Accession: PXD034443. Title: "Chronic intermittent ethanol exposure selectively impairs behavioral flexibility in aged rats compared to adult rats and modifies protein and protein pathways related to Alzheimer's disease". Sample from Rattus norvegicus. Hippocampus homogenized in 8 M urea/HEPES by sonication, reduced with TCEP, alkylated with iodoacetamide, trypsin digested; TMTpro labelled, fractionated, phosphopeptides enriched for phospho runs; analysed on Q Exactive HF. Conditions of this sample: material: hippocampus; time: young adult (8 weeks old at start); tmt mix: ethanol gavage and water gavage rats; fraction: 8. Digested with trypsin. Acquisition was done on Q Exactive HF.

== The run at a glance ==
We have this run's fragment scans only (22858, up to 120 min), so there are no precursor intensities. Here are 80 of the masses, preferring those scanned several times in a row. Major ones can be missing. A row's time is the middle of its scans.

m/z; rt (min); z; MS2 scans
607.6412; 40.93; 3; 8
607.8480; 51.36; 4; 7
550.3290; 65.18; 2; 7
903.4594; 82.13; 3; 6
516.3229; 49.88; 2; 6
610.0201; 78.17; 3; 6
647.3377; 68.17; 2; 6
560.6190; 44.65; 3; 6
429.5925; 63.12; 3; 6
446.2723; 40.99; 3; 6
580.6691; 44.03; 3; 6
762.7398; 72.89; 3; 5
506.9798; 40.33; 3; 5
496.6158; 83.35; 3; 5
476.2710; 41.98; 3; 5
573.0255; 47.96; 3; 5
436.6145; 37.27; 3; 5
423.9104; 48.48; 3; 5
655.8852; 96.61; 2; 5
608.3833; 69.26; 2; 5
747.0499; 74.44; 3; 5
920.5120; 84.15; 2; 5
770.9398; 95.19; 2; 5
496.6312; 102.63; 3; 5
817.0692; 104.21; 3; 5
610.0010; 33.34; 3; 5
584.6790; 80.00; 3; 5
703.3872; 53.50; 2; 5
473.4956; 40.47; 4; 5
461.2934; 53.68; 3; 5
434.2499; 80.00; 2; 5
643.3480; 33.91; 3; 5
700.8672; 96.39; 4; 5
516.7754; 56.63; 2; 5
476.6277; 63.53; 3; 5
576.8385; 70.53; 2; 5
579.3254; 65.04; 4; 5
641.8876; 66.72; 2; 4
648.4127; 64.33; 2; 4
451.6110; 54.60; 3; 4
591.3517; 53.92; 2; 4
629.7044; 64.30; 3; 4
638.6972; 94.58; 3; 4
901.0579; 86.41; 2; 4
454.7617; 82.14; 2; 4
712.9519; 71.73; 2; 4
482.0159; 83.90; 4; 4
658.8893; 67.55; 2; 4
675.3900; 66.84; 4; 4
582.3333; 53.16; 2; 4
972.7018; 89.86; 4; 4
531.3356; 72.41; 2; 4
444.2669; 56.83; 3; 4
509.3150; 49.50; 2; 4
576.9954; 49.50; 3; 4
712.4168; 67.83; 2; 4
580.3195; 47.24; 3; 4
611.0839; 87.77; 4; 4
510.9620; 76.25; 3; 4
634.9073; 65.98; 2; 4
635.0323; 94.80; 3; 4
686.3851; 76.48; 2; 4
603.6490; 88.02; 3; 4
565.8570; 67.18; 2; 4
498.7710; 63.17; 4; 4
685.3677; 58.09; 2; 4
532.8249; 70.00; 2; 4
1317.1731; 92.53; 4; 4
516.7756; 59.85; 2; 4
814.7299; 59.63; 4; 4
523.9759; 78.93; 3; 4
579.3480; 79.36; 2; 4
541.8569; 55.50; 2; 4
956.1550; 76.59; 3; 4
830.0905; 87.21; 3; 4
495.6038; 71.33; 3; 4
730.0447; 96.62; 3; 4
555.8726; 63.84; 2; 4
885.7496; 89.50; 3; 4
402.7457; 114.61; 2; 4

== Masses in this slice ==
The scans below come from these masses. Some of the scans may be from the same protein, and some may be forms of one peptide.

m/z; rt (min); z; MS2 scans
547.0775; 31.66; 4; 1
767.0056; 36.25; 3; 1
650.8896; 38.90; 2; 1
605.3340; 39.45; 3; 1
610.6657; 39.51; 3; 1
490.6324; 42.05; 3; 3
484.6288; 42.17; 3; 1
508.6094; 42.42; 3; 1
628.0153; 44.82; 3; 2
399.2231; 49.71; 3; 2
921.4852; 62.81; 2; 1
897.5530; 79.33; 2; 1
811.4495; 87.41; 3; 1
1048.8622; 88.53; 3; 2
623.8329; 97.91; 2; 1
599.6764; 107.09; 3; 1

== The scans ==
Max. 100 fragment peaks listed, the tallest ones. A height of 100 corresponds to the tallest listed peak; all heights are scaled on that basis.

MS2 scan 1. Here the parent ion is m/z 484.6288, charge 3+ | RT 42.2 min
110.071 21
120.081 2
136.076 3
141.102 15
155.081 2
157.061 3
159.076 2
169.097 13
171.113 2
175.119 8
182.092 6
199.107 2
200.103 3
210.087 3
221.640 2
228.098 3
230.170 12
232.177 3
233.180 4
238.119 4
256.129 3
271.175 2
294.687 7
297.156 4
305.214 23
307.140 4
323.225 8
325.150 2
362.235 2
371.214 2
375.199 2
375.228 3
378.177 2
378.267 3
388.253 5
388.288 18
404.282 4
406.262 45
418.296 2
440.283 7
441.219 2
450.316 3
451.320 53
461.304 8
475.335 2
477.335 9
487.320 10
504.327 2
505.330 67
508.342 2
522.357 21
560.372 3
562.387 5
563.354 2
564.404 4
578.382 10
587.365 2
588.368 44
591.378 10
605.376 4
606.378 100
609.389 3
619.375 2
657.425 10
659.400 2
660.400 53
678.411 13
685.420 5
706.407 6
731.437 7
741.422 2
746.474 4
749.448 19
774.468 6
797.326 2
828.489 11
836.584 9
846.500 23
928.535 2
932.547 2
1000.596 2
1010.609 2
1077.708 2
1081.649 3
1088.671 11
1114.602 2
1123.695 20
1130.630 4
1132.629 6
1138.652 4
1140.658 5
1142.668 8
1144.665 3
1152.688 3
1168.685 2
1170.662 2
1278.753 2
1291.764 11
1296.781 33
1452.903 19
Interpretation: [TMTpro]-TVTPAS[Dehydrated]SAK[TMTpro] - favoured / [TMTpro]-TVTPASS[Dehydrated]AK[TMTpro] - outside chance
The site of the modification is ambiguous.
Fragment assignments, assuming the first: int(PA-CO) (141.10); int(S[Dehydrated]S) (157.06); int(SA) (159.08); int(PA) (169.10); int(TP-CO) (171.11); int(TP) (199.11); int(AS[Dehydrated]S-H2O) (210.09); int(AS[Dehydrated]S) (228.10); int(PAS[Dehydrated]) (238.12); intact tag (305.21); int(PAS[Dehydrated]S) (325.15); y5++ (375.23); a1 (378.27); b1 (406.26); y1 (451.32); a2 (477.34); b2-H2O (487.32); b2 (505.33); y2 (522.36); a3 (578.38); b3-H2O (588.37); y3-H2O (591.38); b3 (606.38); y3 (609.39); y4-H2O (660.40); y4 (678.41); b4-H2O (685.42); y5-H2O (731.44); a5 (746.47); y5 (749.45); b5 (774.47); y6-H2O (828.49); y6 (846.50)

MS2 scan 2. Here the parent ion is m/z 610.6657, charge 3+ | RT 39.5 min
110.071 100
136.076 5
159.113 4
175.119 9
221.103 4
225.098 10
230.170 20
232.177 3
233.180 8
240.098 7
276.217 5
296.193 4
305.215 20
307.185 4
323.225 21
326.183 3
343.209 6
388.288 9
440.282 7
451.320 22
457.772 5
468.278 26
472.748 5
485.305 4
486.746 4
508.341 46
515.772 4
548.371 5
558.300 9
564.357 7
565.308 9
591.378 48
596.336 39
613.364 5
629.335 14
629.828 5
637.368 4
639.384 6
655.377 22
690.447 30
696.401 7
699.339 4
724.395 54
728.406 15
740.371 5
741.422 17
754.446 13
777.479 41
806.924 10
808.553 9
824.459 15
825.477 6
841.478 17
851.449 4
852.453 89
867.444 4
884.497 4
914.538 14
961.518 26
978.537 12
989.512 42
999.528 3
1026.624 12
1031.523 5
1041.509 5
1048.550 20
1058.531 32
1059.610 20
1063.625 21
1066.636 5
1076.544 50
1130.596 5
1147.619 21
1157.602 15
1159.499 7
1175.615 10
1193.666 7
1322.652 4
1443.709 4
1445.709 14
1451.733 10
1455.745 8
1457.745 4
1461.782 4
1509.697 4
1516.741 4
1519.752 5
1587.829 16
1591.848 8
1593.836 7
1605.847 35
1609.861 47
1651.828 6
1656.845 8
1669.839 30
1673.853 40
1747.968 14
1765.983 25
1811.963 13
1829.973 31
Interpretation: [TMTpro]-YQQQHSVM[Oxidation]GK[TMTpro] - secure
Fragment assignments: immonium H (110.07); immonium Y (136.08); int(HS) (225.10); intact tag (305.22); a1 (440.28); y1 (451.32); b1 (468.28); b5-NH3++ (486.75); y2 (508.34); y3-CH4SO (591.38); b2 (596.34); y3-H2O (637.37); y3 (655.38); y4-CH4SO (690.45); a3 (696.40); b3 (724.40); y4 (754.45); y5-CH4SO (777.48); a4 (824.46); y5 (841.48); b4 (852.45); y6-CH4SO (914.54); y6-NH3 (961.52); y6 (978.54); b5 (989.51); a6 (1048.55); b6-H2O (1058.53); b6 (1076.54); a7 (1147.62); b7-H2O (1157.60); b7 (1175.62); b8 (1322.65); parent (1829.97)

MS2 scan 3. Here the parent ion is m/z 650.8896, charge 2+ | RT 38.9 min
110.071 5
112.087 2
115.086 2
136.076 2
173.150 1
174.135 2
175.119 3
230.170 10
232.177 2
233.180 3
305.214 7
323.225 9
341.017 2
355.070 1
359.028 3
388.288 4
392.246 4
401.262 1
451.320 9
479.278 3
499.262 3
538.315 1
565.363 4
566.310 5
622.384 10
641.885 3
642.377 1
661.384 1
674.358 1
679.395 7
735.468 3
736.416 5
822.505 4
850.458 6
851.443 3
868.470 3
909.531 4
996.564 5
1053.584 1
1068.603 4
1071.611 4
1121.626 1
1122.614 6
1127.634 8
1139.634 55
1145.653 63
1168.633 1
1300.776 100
Interpretation: [TMTpro]-SSSLGNK[TMTpro] - secure
Fragment assignments: intact tag (305.21); b1 (392.25); y1 (451.32); b2 (479.28); a3 (538.32); y2 (565.36); b3 (566.31); y3 (622.38); parent-H2O++ (641.89); parent-NH3++ (642.38); b4-H2O (661.38); b4 (679.40); y4 (735.47); b5 (736.42); y5 (822.51); b6 (850.46); y6 (909.53); parent (1300.78)

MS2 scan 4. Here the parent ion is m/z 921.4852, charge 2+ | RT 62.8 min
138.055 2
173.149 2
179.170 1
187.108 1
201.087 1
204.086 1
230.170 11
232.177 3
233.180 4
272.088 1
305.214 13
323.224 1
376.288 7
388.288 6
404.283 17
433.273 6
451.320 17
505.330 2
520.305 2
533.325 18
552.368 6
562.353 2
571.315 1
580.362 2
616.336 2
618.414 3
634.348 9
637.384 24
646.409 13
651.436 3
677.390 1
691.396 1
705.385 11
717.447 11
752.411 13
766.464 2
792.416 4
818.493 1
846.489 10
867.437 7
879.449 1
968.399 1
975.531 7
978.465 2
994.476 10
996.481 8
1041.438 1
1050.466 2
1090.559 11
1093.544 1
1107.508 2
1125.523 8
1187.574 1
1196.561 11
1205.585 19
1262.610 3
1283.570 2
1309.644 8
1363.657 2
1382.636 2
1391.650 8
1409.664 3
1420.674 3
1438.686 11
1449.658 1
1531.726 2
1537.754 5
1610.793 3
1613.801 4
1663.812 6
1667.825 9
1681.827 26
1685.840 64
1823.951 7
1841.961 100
Interpretation: [TMTpro]-VELAEEDDGEK[TMTpro] - secure
Fragment assignments: int(AE) (201.09); intact tag (305.21); a1 (376.29); b1 (404.28); y1 (451.32); a2 (505.33); b2 (533.33); y2-H2O (562.35); y2 (580.36); a3 (618.41); y3 (637.38); b3 (646.41); b4 (717.45); y4 (752.41); a5 (818.49); b5 (846.49); y5 (867.44); b6 (975.53); y6-H2O (978.47); y6 (996.48); b7 (1090.56); y7-H2O (1107.51); y7 (1125.52); b8-H2O (1187.57); y8 (1196.56); b8 (1205.59); b9 (1262.61); y9 (1309.64); a10 (1363.66); b10 (1391.65); y10-H2O (1420.67); y10 (1438.69); parent (1841.96)

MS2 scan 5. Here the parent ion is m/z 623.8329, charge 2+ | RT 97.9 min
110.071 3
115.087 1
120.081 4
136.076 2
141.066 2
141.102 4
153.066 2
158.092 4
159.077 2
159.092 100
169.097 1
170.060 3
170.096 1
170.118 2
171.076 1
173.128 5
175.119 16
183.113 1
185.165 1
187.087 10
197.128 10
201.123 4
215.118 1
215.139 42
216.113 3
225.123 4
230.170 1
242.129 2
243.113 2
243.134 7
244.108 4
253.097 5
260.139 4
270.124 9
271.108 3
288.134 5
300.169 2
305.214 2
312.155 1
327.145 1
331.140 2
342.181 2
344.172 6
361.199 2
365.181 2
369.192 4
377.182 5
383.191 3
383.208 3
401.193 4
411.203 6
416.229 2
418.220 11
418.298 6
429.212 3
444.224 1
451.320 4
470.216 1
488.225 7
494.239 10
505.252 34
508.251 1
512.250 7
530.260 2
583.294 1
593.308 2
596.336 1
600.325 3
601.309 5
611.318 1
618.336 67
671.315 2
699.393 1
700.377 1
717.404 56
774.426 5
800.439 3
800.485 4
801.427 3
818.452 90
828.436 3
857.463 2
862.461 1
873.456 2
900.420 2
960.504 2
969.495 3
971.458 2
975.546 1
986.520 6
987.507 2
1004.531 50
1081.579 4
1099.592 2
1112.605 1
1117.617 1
Interpretation: ELWTVLSGWR - secure
Fragment assignments: y1-NH3 (158.09); immonium W (159.09); int(TV-CO) (173.13); y1 (175.12); int(TV-H2O) (183.11); int(TV) (201.12); a2 (215.14); int(GW-CO) (216.11); b2-H2O (225.12); b2 (243.13); int(GW) (244.11); int(WT-CO) (260.14); int(WT-H2O) (270.12); int(WT) (288.13); int(LW) (300.17); int(SGW) (331.14); y2-NH3 (344.17); y2 (361.20); y3-NH3 (401.19); b3-H2O (411.20); y3 (418.22); b3 (429.21); int(LSGW) (444.22); y4-NH3 (488.23); y4 (505.25); b4-H2O (512.25); b4 (530.26); y5-H2O (600.33); y5-NH3 (601.31); b5-H2O (611.32); y5 (618.34); y6-H2O (699.39); y6-NH3 (700.38); y6 (717.40); y7-H2O (800.44); y7-NH3 (801.43); y7 (818.45); y8-H2O (986.52); y8-NH3 (987.51); y8 (1004.53); y9 (1117.62)

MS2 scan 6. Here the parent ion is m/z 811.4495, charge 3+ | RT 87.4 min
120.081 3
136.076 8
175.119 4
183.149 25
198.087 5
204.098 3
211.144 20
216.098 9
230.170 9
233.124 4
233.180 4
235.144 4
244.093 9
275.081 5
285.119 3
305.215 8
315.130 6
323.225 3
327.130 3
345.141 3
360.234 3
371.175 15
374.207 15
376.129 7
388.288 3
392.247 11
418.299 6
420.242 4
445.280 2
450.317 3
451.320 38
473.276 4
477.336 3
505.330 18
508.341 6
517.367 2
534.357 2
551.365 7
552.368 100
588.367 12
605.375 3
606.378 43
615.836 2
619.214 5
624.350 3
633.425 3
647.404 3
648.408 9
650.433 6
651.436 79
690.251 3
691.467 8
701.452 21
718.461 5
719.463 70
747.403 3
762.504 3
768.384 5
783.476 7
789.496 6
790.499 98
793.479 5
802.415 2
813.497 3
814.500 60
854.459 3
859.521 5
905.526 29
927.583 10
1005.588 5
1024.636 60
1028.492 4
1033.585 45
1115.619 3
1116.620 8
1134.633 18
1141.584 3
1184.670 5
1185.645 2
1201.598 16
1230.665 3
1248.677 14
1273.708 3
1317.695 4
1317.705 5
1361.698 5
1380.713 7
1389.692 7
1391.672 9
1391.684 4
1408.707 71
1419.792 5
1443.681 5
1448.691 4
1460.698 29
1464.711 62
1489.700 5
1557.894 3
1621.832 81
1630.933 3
Interpretation: [TMTpro]-SITIAN[Deamidated]QTNC[Carbamidomethyl]PLYVTK[TMTpro] - secure
Fragment assignments: immonium Y (136.08); int(PL-CO) (183.15); int(TN-H2O) (198.09); int(PL) (211.14); int(TN) (216.10); int(N[Deamidated]Q) (244.09); int(NC[Carbamidomethyl]) (275.08); intact tag (305.22); int(AN[Deamidated]Q) (315.13); int(N[Deamidated]QT-H2O) (327.13); int(N[Deamidated]QT) (345.14); int(C[Carbamidomethyl]PL) (371.18); int(PLY) (374.21); int(TNC[Carbamidomethyl]) (376.13); b1 (392.25); y1 (451.32); int(PLYV) (473.28); a2 (477.34); b2 (505.33); y2-H2O (534.36); y2 (552.37); b3-H2O (588.37); b3 (606.38); y3-H2O (633.43); y3 (651.44); a4 (691.47); b4-H2O (701.45); b4 (719.46); a5 (762.50); b5 (790.50); y4 (814.50); b6 (905.53); y5 (927.58); a7 (1005.59); y6 (1024.64); b7 (1033.59); b8-H2O (1116.62); b8 (1134.63); y7 (1184.67); b9-H2O (1230.67); b9 (1248.68); a10 (1380.71); b10-NH3 (1391.68); b10 (1408.71)

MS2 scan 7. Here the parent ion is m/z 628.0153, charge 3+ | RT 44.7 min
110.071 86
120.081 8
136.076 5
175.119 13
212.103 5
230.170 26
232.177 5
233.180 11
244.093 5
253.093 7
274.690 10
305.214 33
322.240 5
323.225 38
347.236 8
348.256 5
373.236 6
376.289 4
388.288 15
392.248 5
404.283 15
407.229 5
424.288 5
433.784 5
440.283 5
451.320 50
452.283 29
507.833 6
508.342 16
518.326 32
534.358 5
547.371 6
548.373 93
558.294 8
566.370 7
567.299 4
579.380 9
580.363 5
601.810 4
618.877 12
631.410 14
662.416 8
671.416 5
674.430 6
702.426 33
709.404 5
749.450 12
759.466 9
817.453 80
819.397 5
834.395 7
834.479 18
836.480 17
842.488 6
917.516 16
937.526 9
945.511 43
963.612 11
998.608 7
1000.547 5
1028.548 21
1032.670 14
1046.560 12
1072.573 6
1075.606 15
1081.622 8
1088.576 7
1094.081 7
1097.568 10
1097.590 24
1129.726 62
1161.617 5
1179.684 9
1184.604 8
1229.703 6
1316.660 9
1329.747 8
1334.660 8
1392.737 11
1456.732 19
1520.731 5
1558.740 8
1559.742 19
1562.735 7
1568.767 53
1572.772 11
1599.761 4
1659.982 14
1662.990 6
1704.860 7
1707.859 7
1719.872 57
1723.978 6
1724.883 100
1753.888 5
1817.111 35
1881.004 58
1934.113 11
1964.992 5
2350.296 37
Interpretation: [TMTpro]-FIHDQTSSNPK[TMTpro] - secure
Fragment assignments: immonium H (110.07); immonium F (120.08); y2++ (274.69); intact tag (305.21); a1 (424.29); y1 (451.32); b1 (452.28); y2 (548.37); b7-H2O++ (558.29); b7++ (567.30); b8-H2O++ (601.81); y3 (662.42); a3 (674.43); b3 (702.43); y4 (749.45); b4 (817.45); y5 (836.48); a5 (917.52); y6 (937.53); b5 (945.51); b6-H2O (1028.55); b6 (1046.56); b9-H2O (1316.66); b9 (1334.66)

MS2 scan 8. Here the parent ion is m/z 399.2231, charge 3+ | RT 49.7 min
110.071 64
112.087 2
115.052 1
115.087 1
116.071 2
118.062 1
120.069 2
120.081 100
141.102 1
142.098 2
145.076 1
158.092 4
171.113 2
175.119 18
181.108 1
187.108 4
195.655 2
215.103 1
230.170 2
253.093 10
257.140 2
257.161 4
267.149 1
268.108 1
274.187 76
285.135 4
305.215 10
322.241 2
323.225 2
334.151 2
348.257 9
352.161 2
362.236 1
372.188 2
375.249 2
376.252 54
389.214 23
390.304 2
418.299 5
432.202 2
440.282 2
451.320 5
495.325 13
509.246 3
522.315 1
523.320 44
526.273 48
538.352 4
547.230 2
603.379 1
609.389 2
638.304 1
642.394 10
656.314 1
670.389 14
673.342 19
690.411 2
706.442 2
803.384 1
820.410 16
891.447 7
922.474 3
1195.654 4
Interpretation: [TMTpro]-AFFHDVR - secure
Fragment assignments: immonium H (110.07); immonium R-NH3 (112.09); immonium F (120.08); y1-NH3 (158.09); y1 (175.12); int(DV-CO) (187.11); int(DV) (215.10); int(HD) (253.09); int(FH-CO) (257.14); y2-NH3 (257.16); y2 (274.19); int(FH) (285.14); intact tag (305.22); a1 (348.26); int(HDV) (352.16); y3-NH3 (372.19); b1 (376.25); y3 (389.21); int(FFH) (432.20); a2 (495.33); y4-NH3 (509.25); b2 (523.32); y4 (526.27); int(FFHD) (547.23); a3 (642.39); y5-NH3 (656.31); b3 (670.39); y5 (673.34); y6-NH3 (803.38); y6 (820.41); b5 (922.47); parent (1195.65)

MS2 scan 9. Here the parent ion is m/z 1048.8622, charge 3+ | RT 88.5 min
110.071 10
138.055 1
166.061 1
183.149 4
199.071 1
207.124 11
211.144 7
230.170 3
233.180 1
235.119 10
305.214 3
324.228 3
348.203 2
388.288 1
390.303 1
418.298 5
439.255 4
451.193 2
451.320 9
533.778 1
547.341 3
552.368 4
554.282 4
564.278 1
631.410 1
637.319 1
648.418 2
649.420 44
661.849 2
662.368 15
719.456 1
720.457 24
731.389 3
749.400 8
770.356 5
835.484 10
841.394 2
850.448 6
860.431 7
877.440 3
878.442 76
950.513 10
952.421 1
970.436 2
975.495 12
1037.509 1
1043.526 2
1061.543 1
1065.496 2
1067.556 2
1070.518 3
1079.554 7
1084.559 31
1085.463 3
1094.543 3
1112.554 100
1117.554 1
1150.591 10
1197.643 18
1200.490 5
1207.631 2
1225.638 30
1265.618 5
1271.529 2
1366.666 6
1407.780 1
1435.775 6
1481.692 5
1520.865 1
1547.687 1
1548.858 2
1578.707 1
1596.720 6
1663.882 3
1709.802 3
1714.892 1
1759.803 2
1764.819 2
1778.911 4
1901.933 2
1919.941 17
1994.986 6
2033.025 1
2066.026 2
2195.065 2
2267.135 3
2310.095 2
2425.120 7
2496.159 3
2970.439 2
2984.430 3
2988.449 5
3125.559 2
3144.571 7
Interpretation: [TMTpro]-IEDSEPHIPLIDDTDAEDDAPTK[TMTpro] - secure
Fragment assignments: immonium H (110.07); int(IP-CO) (183.15); int(PH-CO) (207.12); int(IP) (211.14); int(PH) (235.12); intact tag (305.21); int(IPL) (324.23); int(PHI) (348.20); a1 (390.30); b1 (418.30); int(PLID) (439.26); int(SEPH) (451.19); y1 (451.32); b2 (547.34); y2 (552.37); int(PLIDD) (554.28); y3-H2O (631.41); y3 (649.42); b9++ (661.85); b3 (662.37); y4 (720.46); b4-H2O (731.39); b4 (749.40); y5 (835.48); a5 (850.45); b5-H2O (860.43); b5 (878.44); y6 (950.51); b6 (975.50); y7-H2O (1061.54); y7 (1079.55); a7 (1084.56); b7-H2O (1094.54); b7 (1112.55); y8 (1150.59); a8 (1197.64); b8-H2O (1207.63); b8 (1225.64); y9 (1265.62); y10 (1366.67); a10 (1407.78); b10 (1435.78); y11 (1481.69); a11 (1520.87); b11 (1548.86); y12-H2O (1578.71); y12 (1596.72); b12 (1663.88); y13 (1709.80); b13 (1778.91); y15-H2O (1901.93); y15 (1919.94); b15 (1994.99); y16 (2033.03); b16 (2066.03); b17 (2195.07); y18 (2267.14); b18 (2310.10); b19 (2425.12); b20 (2496.16); parent (3144.57)

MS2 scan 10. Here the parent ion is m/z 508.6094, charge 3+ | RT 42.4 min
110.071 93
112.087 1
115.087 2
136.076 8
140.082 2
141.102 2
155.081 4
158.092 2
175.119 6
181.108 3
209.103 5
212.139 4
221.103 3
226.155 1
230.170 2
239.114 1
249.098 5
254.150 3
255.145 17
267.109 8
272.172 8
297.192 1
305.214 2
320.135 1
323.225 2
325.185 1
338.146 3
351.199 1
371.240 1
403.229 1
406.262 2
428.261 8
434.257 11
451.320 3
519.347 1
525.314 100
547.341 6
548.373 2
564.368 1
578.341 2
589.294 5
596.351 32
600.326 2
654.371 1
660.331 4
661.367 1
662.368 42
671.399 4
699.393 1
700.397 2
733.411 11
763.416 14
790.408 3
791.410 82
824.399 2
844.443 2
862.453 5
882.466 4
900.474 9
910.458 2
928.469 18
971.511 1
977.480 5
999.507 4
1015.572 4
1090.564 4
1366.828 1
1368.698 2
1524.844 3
Interpretation: [TMTpro]-EIDEHAPGVPR - secure
Fragment assignments: immonium H (110.07); immonium R-NH3 (112.09); int(PG) (155.08); y1-NH3 (158.09); y1 (175.12); int(HA-CO) (181.11); int(HA) (209.10); int(EH-CO) (239.11); int(EH-H2O) (249.10); int(PGV) (254.15); y2-NH3 (255.15); int(EH) (267.11); y2 (272.17); intact tag (305.21); int(EHA-H2O) (320.14); int(APGV) (325.19); int(EHA) (338.15); int(PGVP) (351.20); y3 (371.24); a1 (406.26); y4 (428.26); b1 (434.26); a2 (519.35); y5 (525.31); b2 (547.34); y6 (596.35); b3 (662.37); y7 (733.41); a4 (763.42); b4 (791.41); y8-H2O (844.44); y8 (862.45); a5 (900.47); b5-H2O (910.46); b5 (928.47); a6 (971.51); y9 (977.48); b6 (999.51); y10 (1090.56)

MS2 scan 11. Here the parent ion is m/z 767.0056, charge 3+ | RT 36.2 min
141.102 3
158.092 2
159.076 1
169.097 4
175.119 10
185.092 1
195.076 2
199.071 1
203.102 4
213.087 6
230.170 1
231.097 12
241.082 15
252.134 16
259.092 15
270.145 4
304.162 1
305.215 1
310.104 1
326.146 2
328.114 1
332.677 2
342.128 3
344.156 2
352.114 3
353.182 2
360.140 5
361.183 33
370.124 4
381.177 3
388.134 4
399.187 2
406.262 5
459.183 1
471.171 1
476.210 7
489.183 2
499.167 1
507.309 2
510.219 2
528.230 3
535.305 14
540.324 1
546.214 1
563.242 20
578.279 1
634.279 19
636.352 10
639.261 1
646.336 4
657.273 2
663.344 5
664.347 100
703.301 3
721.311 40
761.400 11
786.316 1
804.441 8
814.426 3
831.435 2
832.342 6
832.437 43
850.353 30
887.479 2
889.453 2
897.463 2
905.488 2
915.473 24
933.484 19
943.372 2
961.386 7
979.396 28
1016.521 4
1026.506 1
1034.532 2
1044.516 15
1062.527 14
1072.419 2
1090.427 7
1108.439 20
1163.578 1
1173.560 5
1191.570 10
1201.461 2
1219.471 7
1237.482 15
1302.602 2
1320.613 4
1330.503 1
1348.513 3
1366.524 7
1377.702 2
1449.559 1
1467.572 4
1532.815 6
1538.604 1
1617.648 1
Interpretation: [TMTpro]-TEEPATEEEEESASDGER - secure
Fragment assignments: int(PA-CO) (141.10); y1-NH3 (158.09); int(SA) (159.08); int(PA) (169.10); y1 (175.12); int(TE-CO) (203.10); int(TE-H2O) (213.09); int(TE) (231.10); int(EE-H2O) (241.08); int(PAT-H2O) (252.13); int(EE) (259.09); int(PAT) (270.15); y2 (304.16); intact tag (305.22); int(TEE-H2O) (342.13); y3-NH3 (344.16); int(TEE) (360.14); y3 (361.18); int(EEE-H2O) (370.12); int(EEE) (388.13); int(EPAT) (399.19); b1 (406.26); y4-NH3 (459.18); y4 (476.21); int(TEEE) (489.18); a2 (507.31); int(PATEE) (528.23); b2 (535.31); y5-NH3 (546.21); y5 (563.24); y6 (634.28); a3 (636.35); b3-H2O (646.34); int(PATEEE) (657.27); b3 (664.35); y7-H2O (703.30); y7 (721.31); b4 (761.40); a5 (804.44); b5-H2O (814.43); y8-H2O (832.34); b5 (832.44); y8 (850.35); a6 (905.49); b6-H2O (915.47); b6 (933.48); y9-H2O (961.39); y9 (979.40); a7 (1034.53); b7-H2O (1044.52); b7 (1062.53); y10-H2O (1090.43); y10 (1108.44); a8 (1163.58); b8-H2O (1173.56); b8 (1191.57); y11-H2O (1219.47); y11 (1237.48); b9-H2O (1302.60); b9 (1320.61); y12-H2O (1348.51); y12 (1366.52); y13-H2O (1449.56); y13 (1467.57); y14 (1538.60); y15-H2O (1617.65)

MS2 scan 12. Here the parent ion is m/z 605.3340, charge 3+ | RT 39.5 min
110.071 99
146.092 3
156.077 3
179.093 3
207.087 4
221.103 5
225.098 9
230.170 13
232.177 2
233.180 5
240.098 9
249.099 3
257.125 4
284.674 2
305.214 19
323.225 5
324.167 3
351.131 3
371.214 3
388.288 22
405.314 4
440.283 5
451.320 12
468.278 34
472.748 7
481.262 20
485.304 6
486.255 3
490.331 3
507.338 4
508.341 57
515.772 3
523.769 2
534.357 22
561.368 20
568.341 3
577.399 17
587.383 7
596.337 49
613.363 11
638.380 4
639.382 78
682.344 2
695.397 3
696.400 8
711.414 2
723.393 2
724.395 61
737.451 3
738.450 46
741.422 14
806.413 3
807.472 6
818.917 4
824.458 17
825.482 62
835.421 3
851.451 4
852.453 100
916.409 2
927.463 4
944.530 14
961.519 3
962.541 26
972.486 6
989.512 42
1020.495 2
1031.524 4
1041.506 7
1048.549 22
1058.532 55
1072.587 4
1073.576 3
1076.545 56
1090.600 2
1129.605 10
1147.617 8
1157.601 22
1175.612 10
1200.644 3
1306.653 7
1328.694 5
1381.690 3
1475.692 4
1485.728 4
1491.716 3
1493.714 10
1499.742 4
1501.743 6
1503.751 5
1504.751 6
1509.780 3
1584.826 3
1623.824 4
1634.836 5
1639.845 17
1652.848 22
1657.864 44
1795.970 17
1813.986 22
Against scan 2, this peptide measures about 16.00 Da lighter. The peaks in common include that scan's b2, b3, b4, b5, b6, b7, y1 and y2. Shifted by that mass: scan 2's b8 to 1306.65, y3 to 639.38, y4 to 738.45, y5 to 825.48, y6 to 962.54.
Interpretation: [TMTpro]-YQQQHSVMGK[TMTpro] - secure
Fragment assignments: immonium H (110.07); int(HS-H2O) (207.09); int(HS) (225.10); int(QQ) (257.13); intact tag (305.21); int(HSV) (324.17); a1 (440.28); y1 (451.32); b1 (468.28); b5-H2O++ (486.26); y2-H2O (490.33); y2 (508.34); a2 (568.34); b2 (596.34); y3 (639.38); b9++ (682.34); a3 (696.40); b3 (724.40); y4 (738.45); y5-H2O (807.47); a4 (824.46); y5 (825.48); b4-NH3 (835.42); b4 (852.45); y6-H2O (944.53); a5 (961.52); y6 (962.54); b5-NH3 (972.49); b5 (989.51); a6 (1048.55); b6-H2O (1058.53); y7-H2O (1072.59); y7-NH3 (1073.58); b6 (1076.55); y7 (1090.60); a7 (1147.62); b7-H2O (1157.60); b7 (1175.61); y8-H2O (1200.64); b8 (1306.65); parent (1813.99)

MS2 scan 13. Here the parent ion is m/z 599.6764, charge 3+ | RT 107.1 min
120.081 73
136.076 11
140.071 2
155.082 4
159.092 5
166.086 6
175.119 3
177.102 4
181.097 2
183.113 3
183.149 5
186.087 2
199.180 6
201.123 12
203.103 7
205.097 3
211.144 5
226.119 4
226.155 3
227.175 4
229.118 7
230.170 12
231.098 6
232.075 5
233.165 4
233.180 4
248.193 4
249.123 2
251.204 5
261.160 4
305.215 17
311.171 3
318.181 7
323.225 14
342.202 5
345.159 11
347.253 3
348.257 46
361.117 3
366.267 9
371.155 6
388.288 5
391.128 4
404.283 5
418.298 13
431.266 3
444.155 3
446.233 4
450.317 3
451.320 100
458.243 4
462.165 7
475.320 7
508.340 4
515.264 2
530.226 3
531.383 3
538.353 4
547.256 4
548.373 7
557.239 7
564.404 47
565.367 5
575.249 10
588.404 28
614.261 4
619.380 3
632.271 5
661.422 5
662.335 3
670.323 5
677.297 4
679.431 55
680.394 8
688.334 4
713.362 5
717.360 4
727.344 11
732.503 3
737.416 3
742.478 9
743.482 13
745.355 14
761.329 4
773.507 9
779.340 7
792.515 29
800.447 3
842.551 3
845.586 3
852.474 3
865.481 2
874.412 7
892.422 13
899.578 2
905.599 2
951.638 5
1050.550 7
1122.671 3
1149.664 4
Interpretation: TEC[Carbamidomethyl]ALLGFILDLK[TMTpro] - uncertain / TEC[Carbamidomethyl]ALLGFLLDLK[TMTpro] - uncertain
Mass alone cannot separate the I and L versions.
Fragment assignments, assuming the first: immonium F (120.08); int(GF-CO) (177.10); int(LL-CO) (199.18); int(LD-CO) (201.12); a2 (203.10); int(GF) (205.10); int(LL) (227.18); int(LD) (229.12); b2 (231.10); int(C[Carbamidomethyl]A) (232.08); int(FI-CO) (233.17); int(FI) (261.16); intact tag (305.22); int(LGF) (318.18); int(ILD) (342.20); int(C[Carbamidomethyl]AL) (345.16); int(EC[Carbamidomethyl]A) (361.12); b3 (391.13); int(LLGF) (431.27); b4-H2O (444.16); y1 (451.32); int(C[Carbamidomethyl]ALL) (458.24); b4 (462.17); a5 (547.26); b5-H2O (557.24); y2 (564.40); b5 (575.25); y3-H2O (661.42); b6-H2O (670.32); y3 (679.43); b6 (688.33); a7 (717.36); b7-H2O (727.34); b7 (745.36); y4 (792.52); b8-H2O (874.41); b8 (892.42); y5 (905.60)

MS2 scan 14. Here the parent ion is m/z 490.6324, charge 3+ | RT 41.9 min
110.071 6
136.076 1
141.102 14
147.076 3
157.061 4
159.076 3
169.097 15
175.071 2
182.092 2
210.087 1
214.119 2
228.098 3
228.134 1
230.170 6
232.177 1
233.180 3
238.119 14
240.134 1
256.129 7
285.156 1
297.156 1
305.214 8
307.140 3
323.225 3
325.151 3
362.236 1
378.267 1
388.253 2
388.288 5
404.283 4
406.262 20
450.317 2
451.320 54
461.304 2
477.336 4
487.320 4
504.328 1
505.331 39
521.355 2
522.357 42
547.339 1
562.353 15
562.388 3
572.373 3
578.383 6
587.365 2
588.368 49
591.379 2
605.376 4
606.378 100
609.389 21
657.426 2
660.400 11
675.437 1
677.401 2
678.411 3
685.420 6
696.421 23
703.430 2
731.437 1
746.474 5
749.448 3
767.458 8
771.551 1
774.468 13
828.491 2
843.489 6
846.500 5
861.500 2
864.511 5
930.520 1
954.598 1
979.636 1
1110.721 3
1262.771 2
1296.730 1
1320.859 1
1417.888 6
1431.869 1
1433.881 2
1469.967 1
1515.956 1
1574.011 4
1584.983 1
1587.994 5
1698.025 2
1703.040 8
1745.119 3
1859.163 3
Interpretation: [TMTpro]-TVTPASSAK[TMTpro] - secure
Fragment assignments: int(PA-CO) (141.10); int(SS-CO) (147.08); int(SS-H2O) (157.06); int(AS) (159.08); int(PA) (169.10); int(SS) (175.07); int(PAS-H2O) (238.12); int(PAS) (256.13); intact tag (305.21); a1 (378.27); b1 (406.26); y1 (451.32); a2 (477.34); b2-H2O (487.32); b2 (505.33); y2 (522.36); a3 (578.38); b3-H2O (588.37); y3-H2O (591.38); b3 (606.38); y3 (609.39); a4 (675.44); y4-H2O (678.41); b4-H2O (685.42); y4 (696.42); b4 (703.43); a5 (746.47); y5-H2O (749.45); y5 (767.46); b5 (774.47); b6-H2O (843.49); y6-H2O (846.50); b6 (861.50); y6 (864.51); b7-H2O (930.52)

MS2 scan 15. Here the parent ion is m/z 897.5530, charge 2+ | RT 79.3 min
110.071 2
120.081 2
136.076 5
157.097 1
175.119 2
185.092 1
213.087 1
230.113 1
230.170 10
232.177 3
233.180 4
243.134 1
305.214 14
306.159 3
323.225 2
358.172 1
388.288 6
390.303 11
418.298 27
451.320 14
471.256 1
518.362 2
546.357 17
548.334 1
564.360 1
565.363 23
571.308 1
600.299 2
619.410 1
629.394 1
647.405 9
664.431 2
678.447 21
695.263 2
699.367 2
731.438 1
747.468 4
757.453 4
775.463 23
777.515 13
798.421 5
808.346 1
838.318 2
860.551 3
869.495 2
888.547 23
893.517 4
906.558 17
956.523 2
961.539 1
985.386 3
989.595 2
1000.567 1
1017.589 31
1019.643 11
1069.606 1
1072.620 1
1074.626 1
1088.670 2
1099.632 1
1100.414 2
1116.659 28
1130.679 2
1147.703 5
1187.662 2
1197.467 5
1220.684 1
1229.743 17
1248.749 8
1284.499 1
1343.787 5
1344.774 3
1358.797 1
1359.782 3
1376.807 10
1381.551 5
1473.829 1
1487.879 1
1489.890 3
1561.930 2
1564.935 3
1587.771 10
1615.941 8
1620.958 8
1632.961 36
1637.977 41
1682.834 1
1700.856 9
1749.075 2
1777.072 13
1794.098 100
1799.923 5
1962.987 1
Interpretation: [TMTpro]-IQTQIEVINK[TMTpro] - secure
Fragment assignments: int(QT) (230.11); int(IE) (243.13); intact tag (305.21); int(QTQ) (358.17); a1 (390.30); b1 (418.30); y1 (451.32); int(QTQI) (471.26); a2 (518.36); b2 (546.36); y2-NH3 (548.33); y2 (565.36); a3 (619.41); b3-H2O (629.39); b3 (647.41); y3 (678.45); a4 (747.47); b4-H2O (757.45); b4 (775.46); y4 (777.52); a5 (860.55); b5 (888.55); y5 (906.56); a6 (989.60); b6-NH3 (1000.57); b6 (1017.59); y6 (1019.64); a7 (1088.67); b7-NH3 (1099.63); b7 (1116.66); y7-NH3 (1130.68); y7 (1147.70); b8 (1229.74); y8 (1248.75); b9 (1343.79); y9-H2O (1358.80); y9-NH3 (1359.78); y9 (1376.81); parent (1794.10)

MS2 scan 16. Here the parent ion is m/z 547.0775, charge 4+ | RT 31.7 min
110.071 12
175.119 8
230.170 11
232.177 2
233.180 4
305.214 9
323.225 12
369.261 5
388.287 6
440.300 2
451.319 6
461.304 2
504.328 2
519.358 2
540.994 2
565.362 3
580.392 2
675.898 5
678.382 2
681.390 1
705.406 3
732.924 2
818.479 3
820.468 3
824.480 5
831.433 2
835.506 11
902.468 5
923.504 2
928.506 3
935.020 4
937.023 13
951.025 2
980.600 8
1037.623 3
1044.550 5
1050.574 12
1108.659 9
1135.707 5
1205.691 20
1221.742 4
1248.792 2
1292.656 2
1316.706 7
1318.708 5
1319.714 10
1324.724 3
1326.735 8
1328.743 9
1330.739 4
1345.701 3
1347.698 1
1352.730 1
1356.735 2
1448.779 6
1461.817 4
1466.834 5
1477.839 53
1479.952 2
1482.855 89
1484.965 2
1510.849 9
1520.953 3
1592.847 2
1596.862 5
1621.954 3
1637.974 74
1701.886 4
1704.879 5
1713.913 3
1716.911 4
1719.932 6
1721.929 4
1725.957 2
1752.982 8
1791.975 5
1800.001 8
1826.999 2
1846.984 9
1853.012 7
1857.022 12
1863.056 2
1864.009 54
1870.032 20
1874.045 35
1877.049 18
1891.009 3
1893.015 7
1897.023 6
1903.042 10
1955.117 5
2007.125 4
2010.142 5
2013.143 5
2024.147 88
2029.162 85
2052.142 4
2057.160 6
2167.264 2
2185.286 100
Interpretation: [TMTpro]-K[TMTpro]QDGAIENRNK[TMTpro] - probable
Fragment assignments: intact tag (305.21); b1++ (369.26); y1 (451.32); y2 (565.36); b7++ (675.90); b8++ (732.92); y4-NH3 (818.48); y4 (835.51); b3 (980.60); b4 (1037.62); b5 (1108.66); y8 (1205.69); b6 (1221.74); y10 (1448.78); parent (2185.29)

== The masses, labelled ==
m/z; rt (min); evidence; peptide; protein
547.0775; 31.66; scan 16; [TMTpro]-K[TMTpro]QDGAIENRNK[TMTpro]; Atp2b1
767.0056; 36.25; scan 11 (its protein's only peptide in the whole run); [TMTpro]-TEEPATEEEEESASDGER; Strip2 (rests on one peptide)
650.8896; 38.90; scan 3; [TMTpro]-SSSLGNK[TMTpro]; Wnk1
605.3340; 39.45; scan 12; [TMTpro]-YQQQHSVMGK[TMTpro]; Pex19
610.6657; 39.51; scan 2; [TMTpro]-YQQQHSVM[Oxidation]GK[TMTpro]; Pex19
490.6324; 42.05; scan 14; [TMTpro]-TVTPASSAK[TMTpro]; Dpysl2
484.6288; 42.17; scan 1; [TMTpro]-TVTPAS[Dehydrated]SAK[TMTpro] (site uncertain); Dpysl2
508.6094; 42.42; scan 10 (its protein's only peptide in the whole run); [TMTpro]-EIDEHAPGVPR; Rab40c (rests on one peptide)
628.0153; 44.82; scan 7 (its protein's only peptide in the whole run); [TMTpro]-FIHDQTSSNPK[TMTpro]; Slc25a1 (rests on one peptide)
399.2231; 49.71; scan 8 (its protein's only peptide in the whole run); [TMTpro]-AFFHDVR; Rig1 (rests on one peptide)
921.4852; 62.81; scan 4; [TMTpro]-VELAEEDDGEK[TMTpro]; Wnk1 (or a close relative)
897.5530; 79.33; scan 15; [TMTpro]-IQTQIEVINK[TMTpro]; a variant or close relative of Atp2b1
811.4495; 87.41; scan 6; [TMTpro]-SITIAN[Deamidated]QTNC[Carbamidomethyl]PLYVTK[TMTpro]; Dpysl2
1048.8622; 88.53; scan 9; [TMTpro]-IEDSEPHIPLIDDTDAEDDAPTK[TMTpro]; a variant or close relative of Atp2b1
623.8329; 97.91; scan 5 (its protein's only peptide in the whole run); ELWTVLSGWR; Sri (rests on one peptide)
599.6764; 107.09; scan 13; TEC[Carbamidomethyl]ALLGFILDLK[TMTpro] (I or L uncertain); Atp2b1 (or a close relative)

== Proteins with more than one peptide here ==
- Scans 1, 6 and 14: 2 peptides of Dihydropyrimidinase-related protein 2 (Dpysl2, P47942). These scans cover residues 239-254 and 512-520 of its 572 residues.
- Scans 3 and 4: 2 peptides of Serine/threonine-protein kinase WNK1 (Wnk1, Q9JIH7). These scans cover residues 487-497 and 1882-1888 of its 2126 residues. 1 of the peptides could also come from a close relative.
- Scans 9, 13, 15 and 16: 4 peptides of Plasma membrane calcium-transporting ATPase 1 (Atp2b1, P11505) or of its close relatives.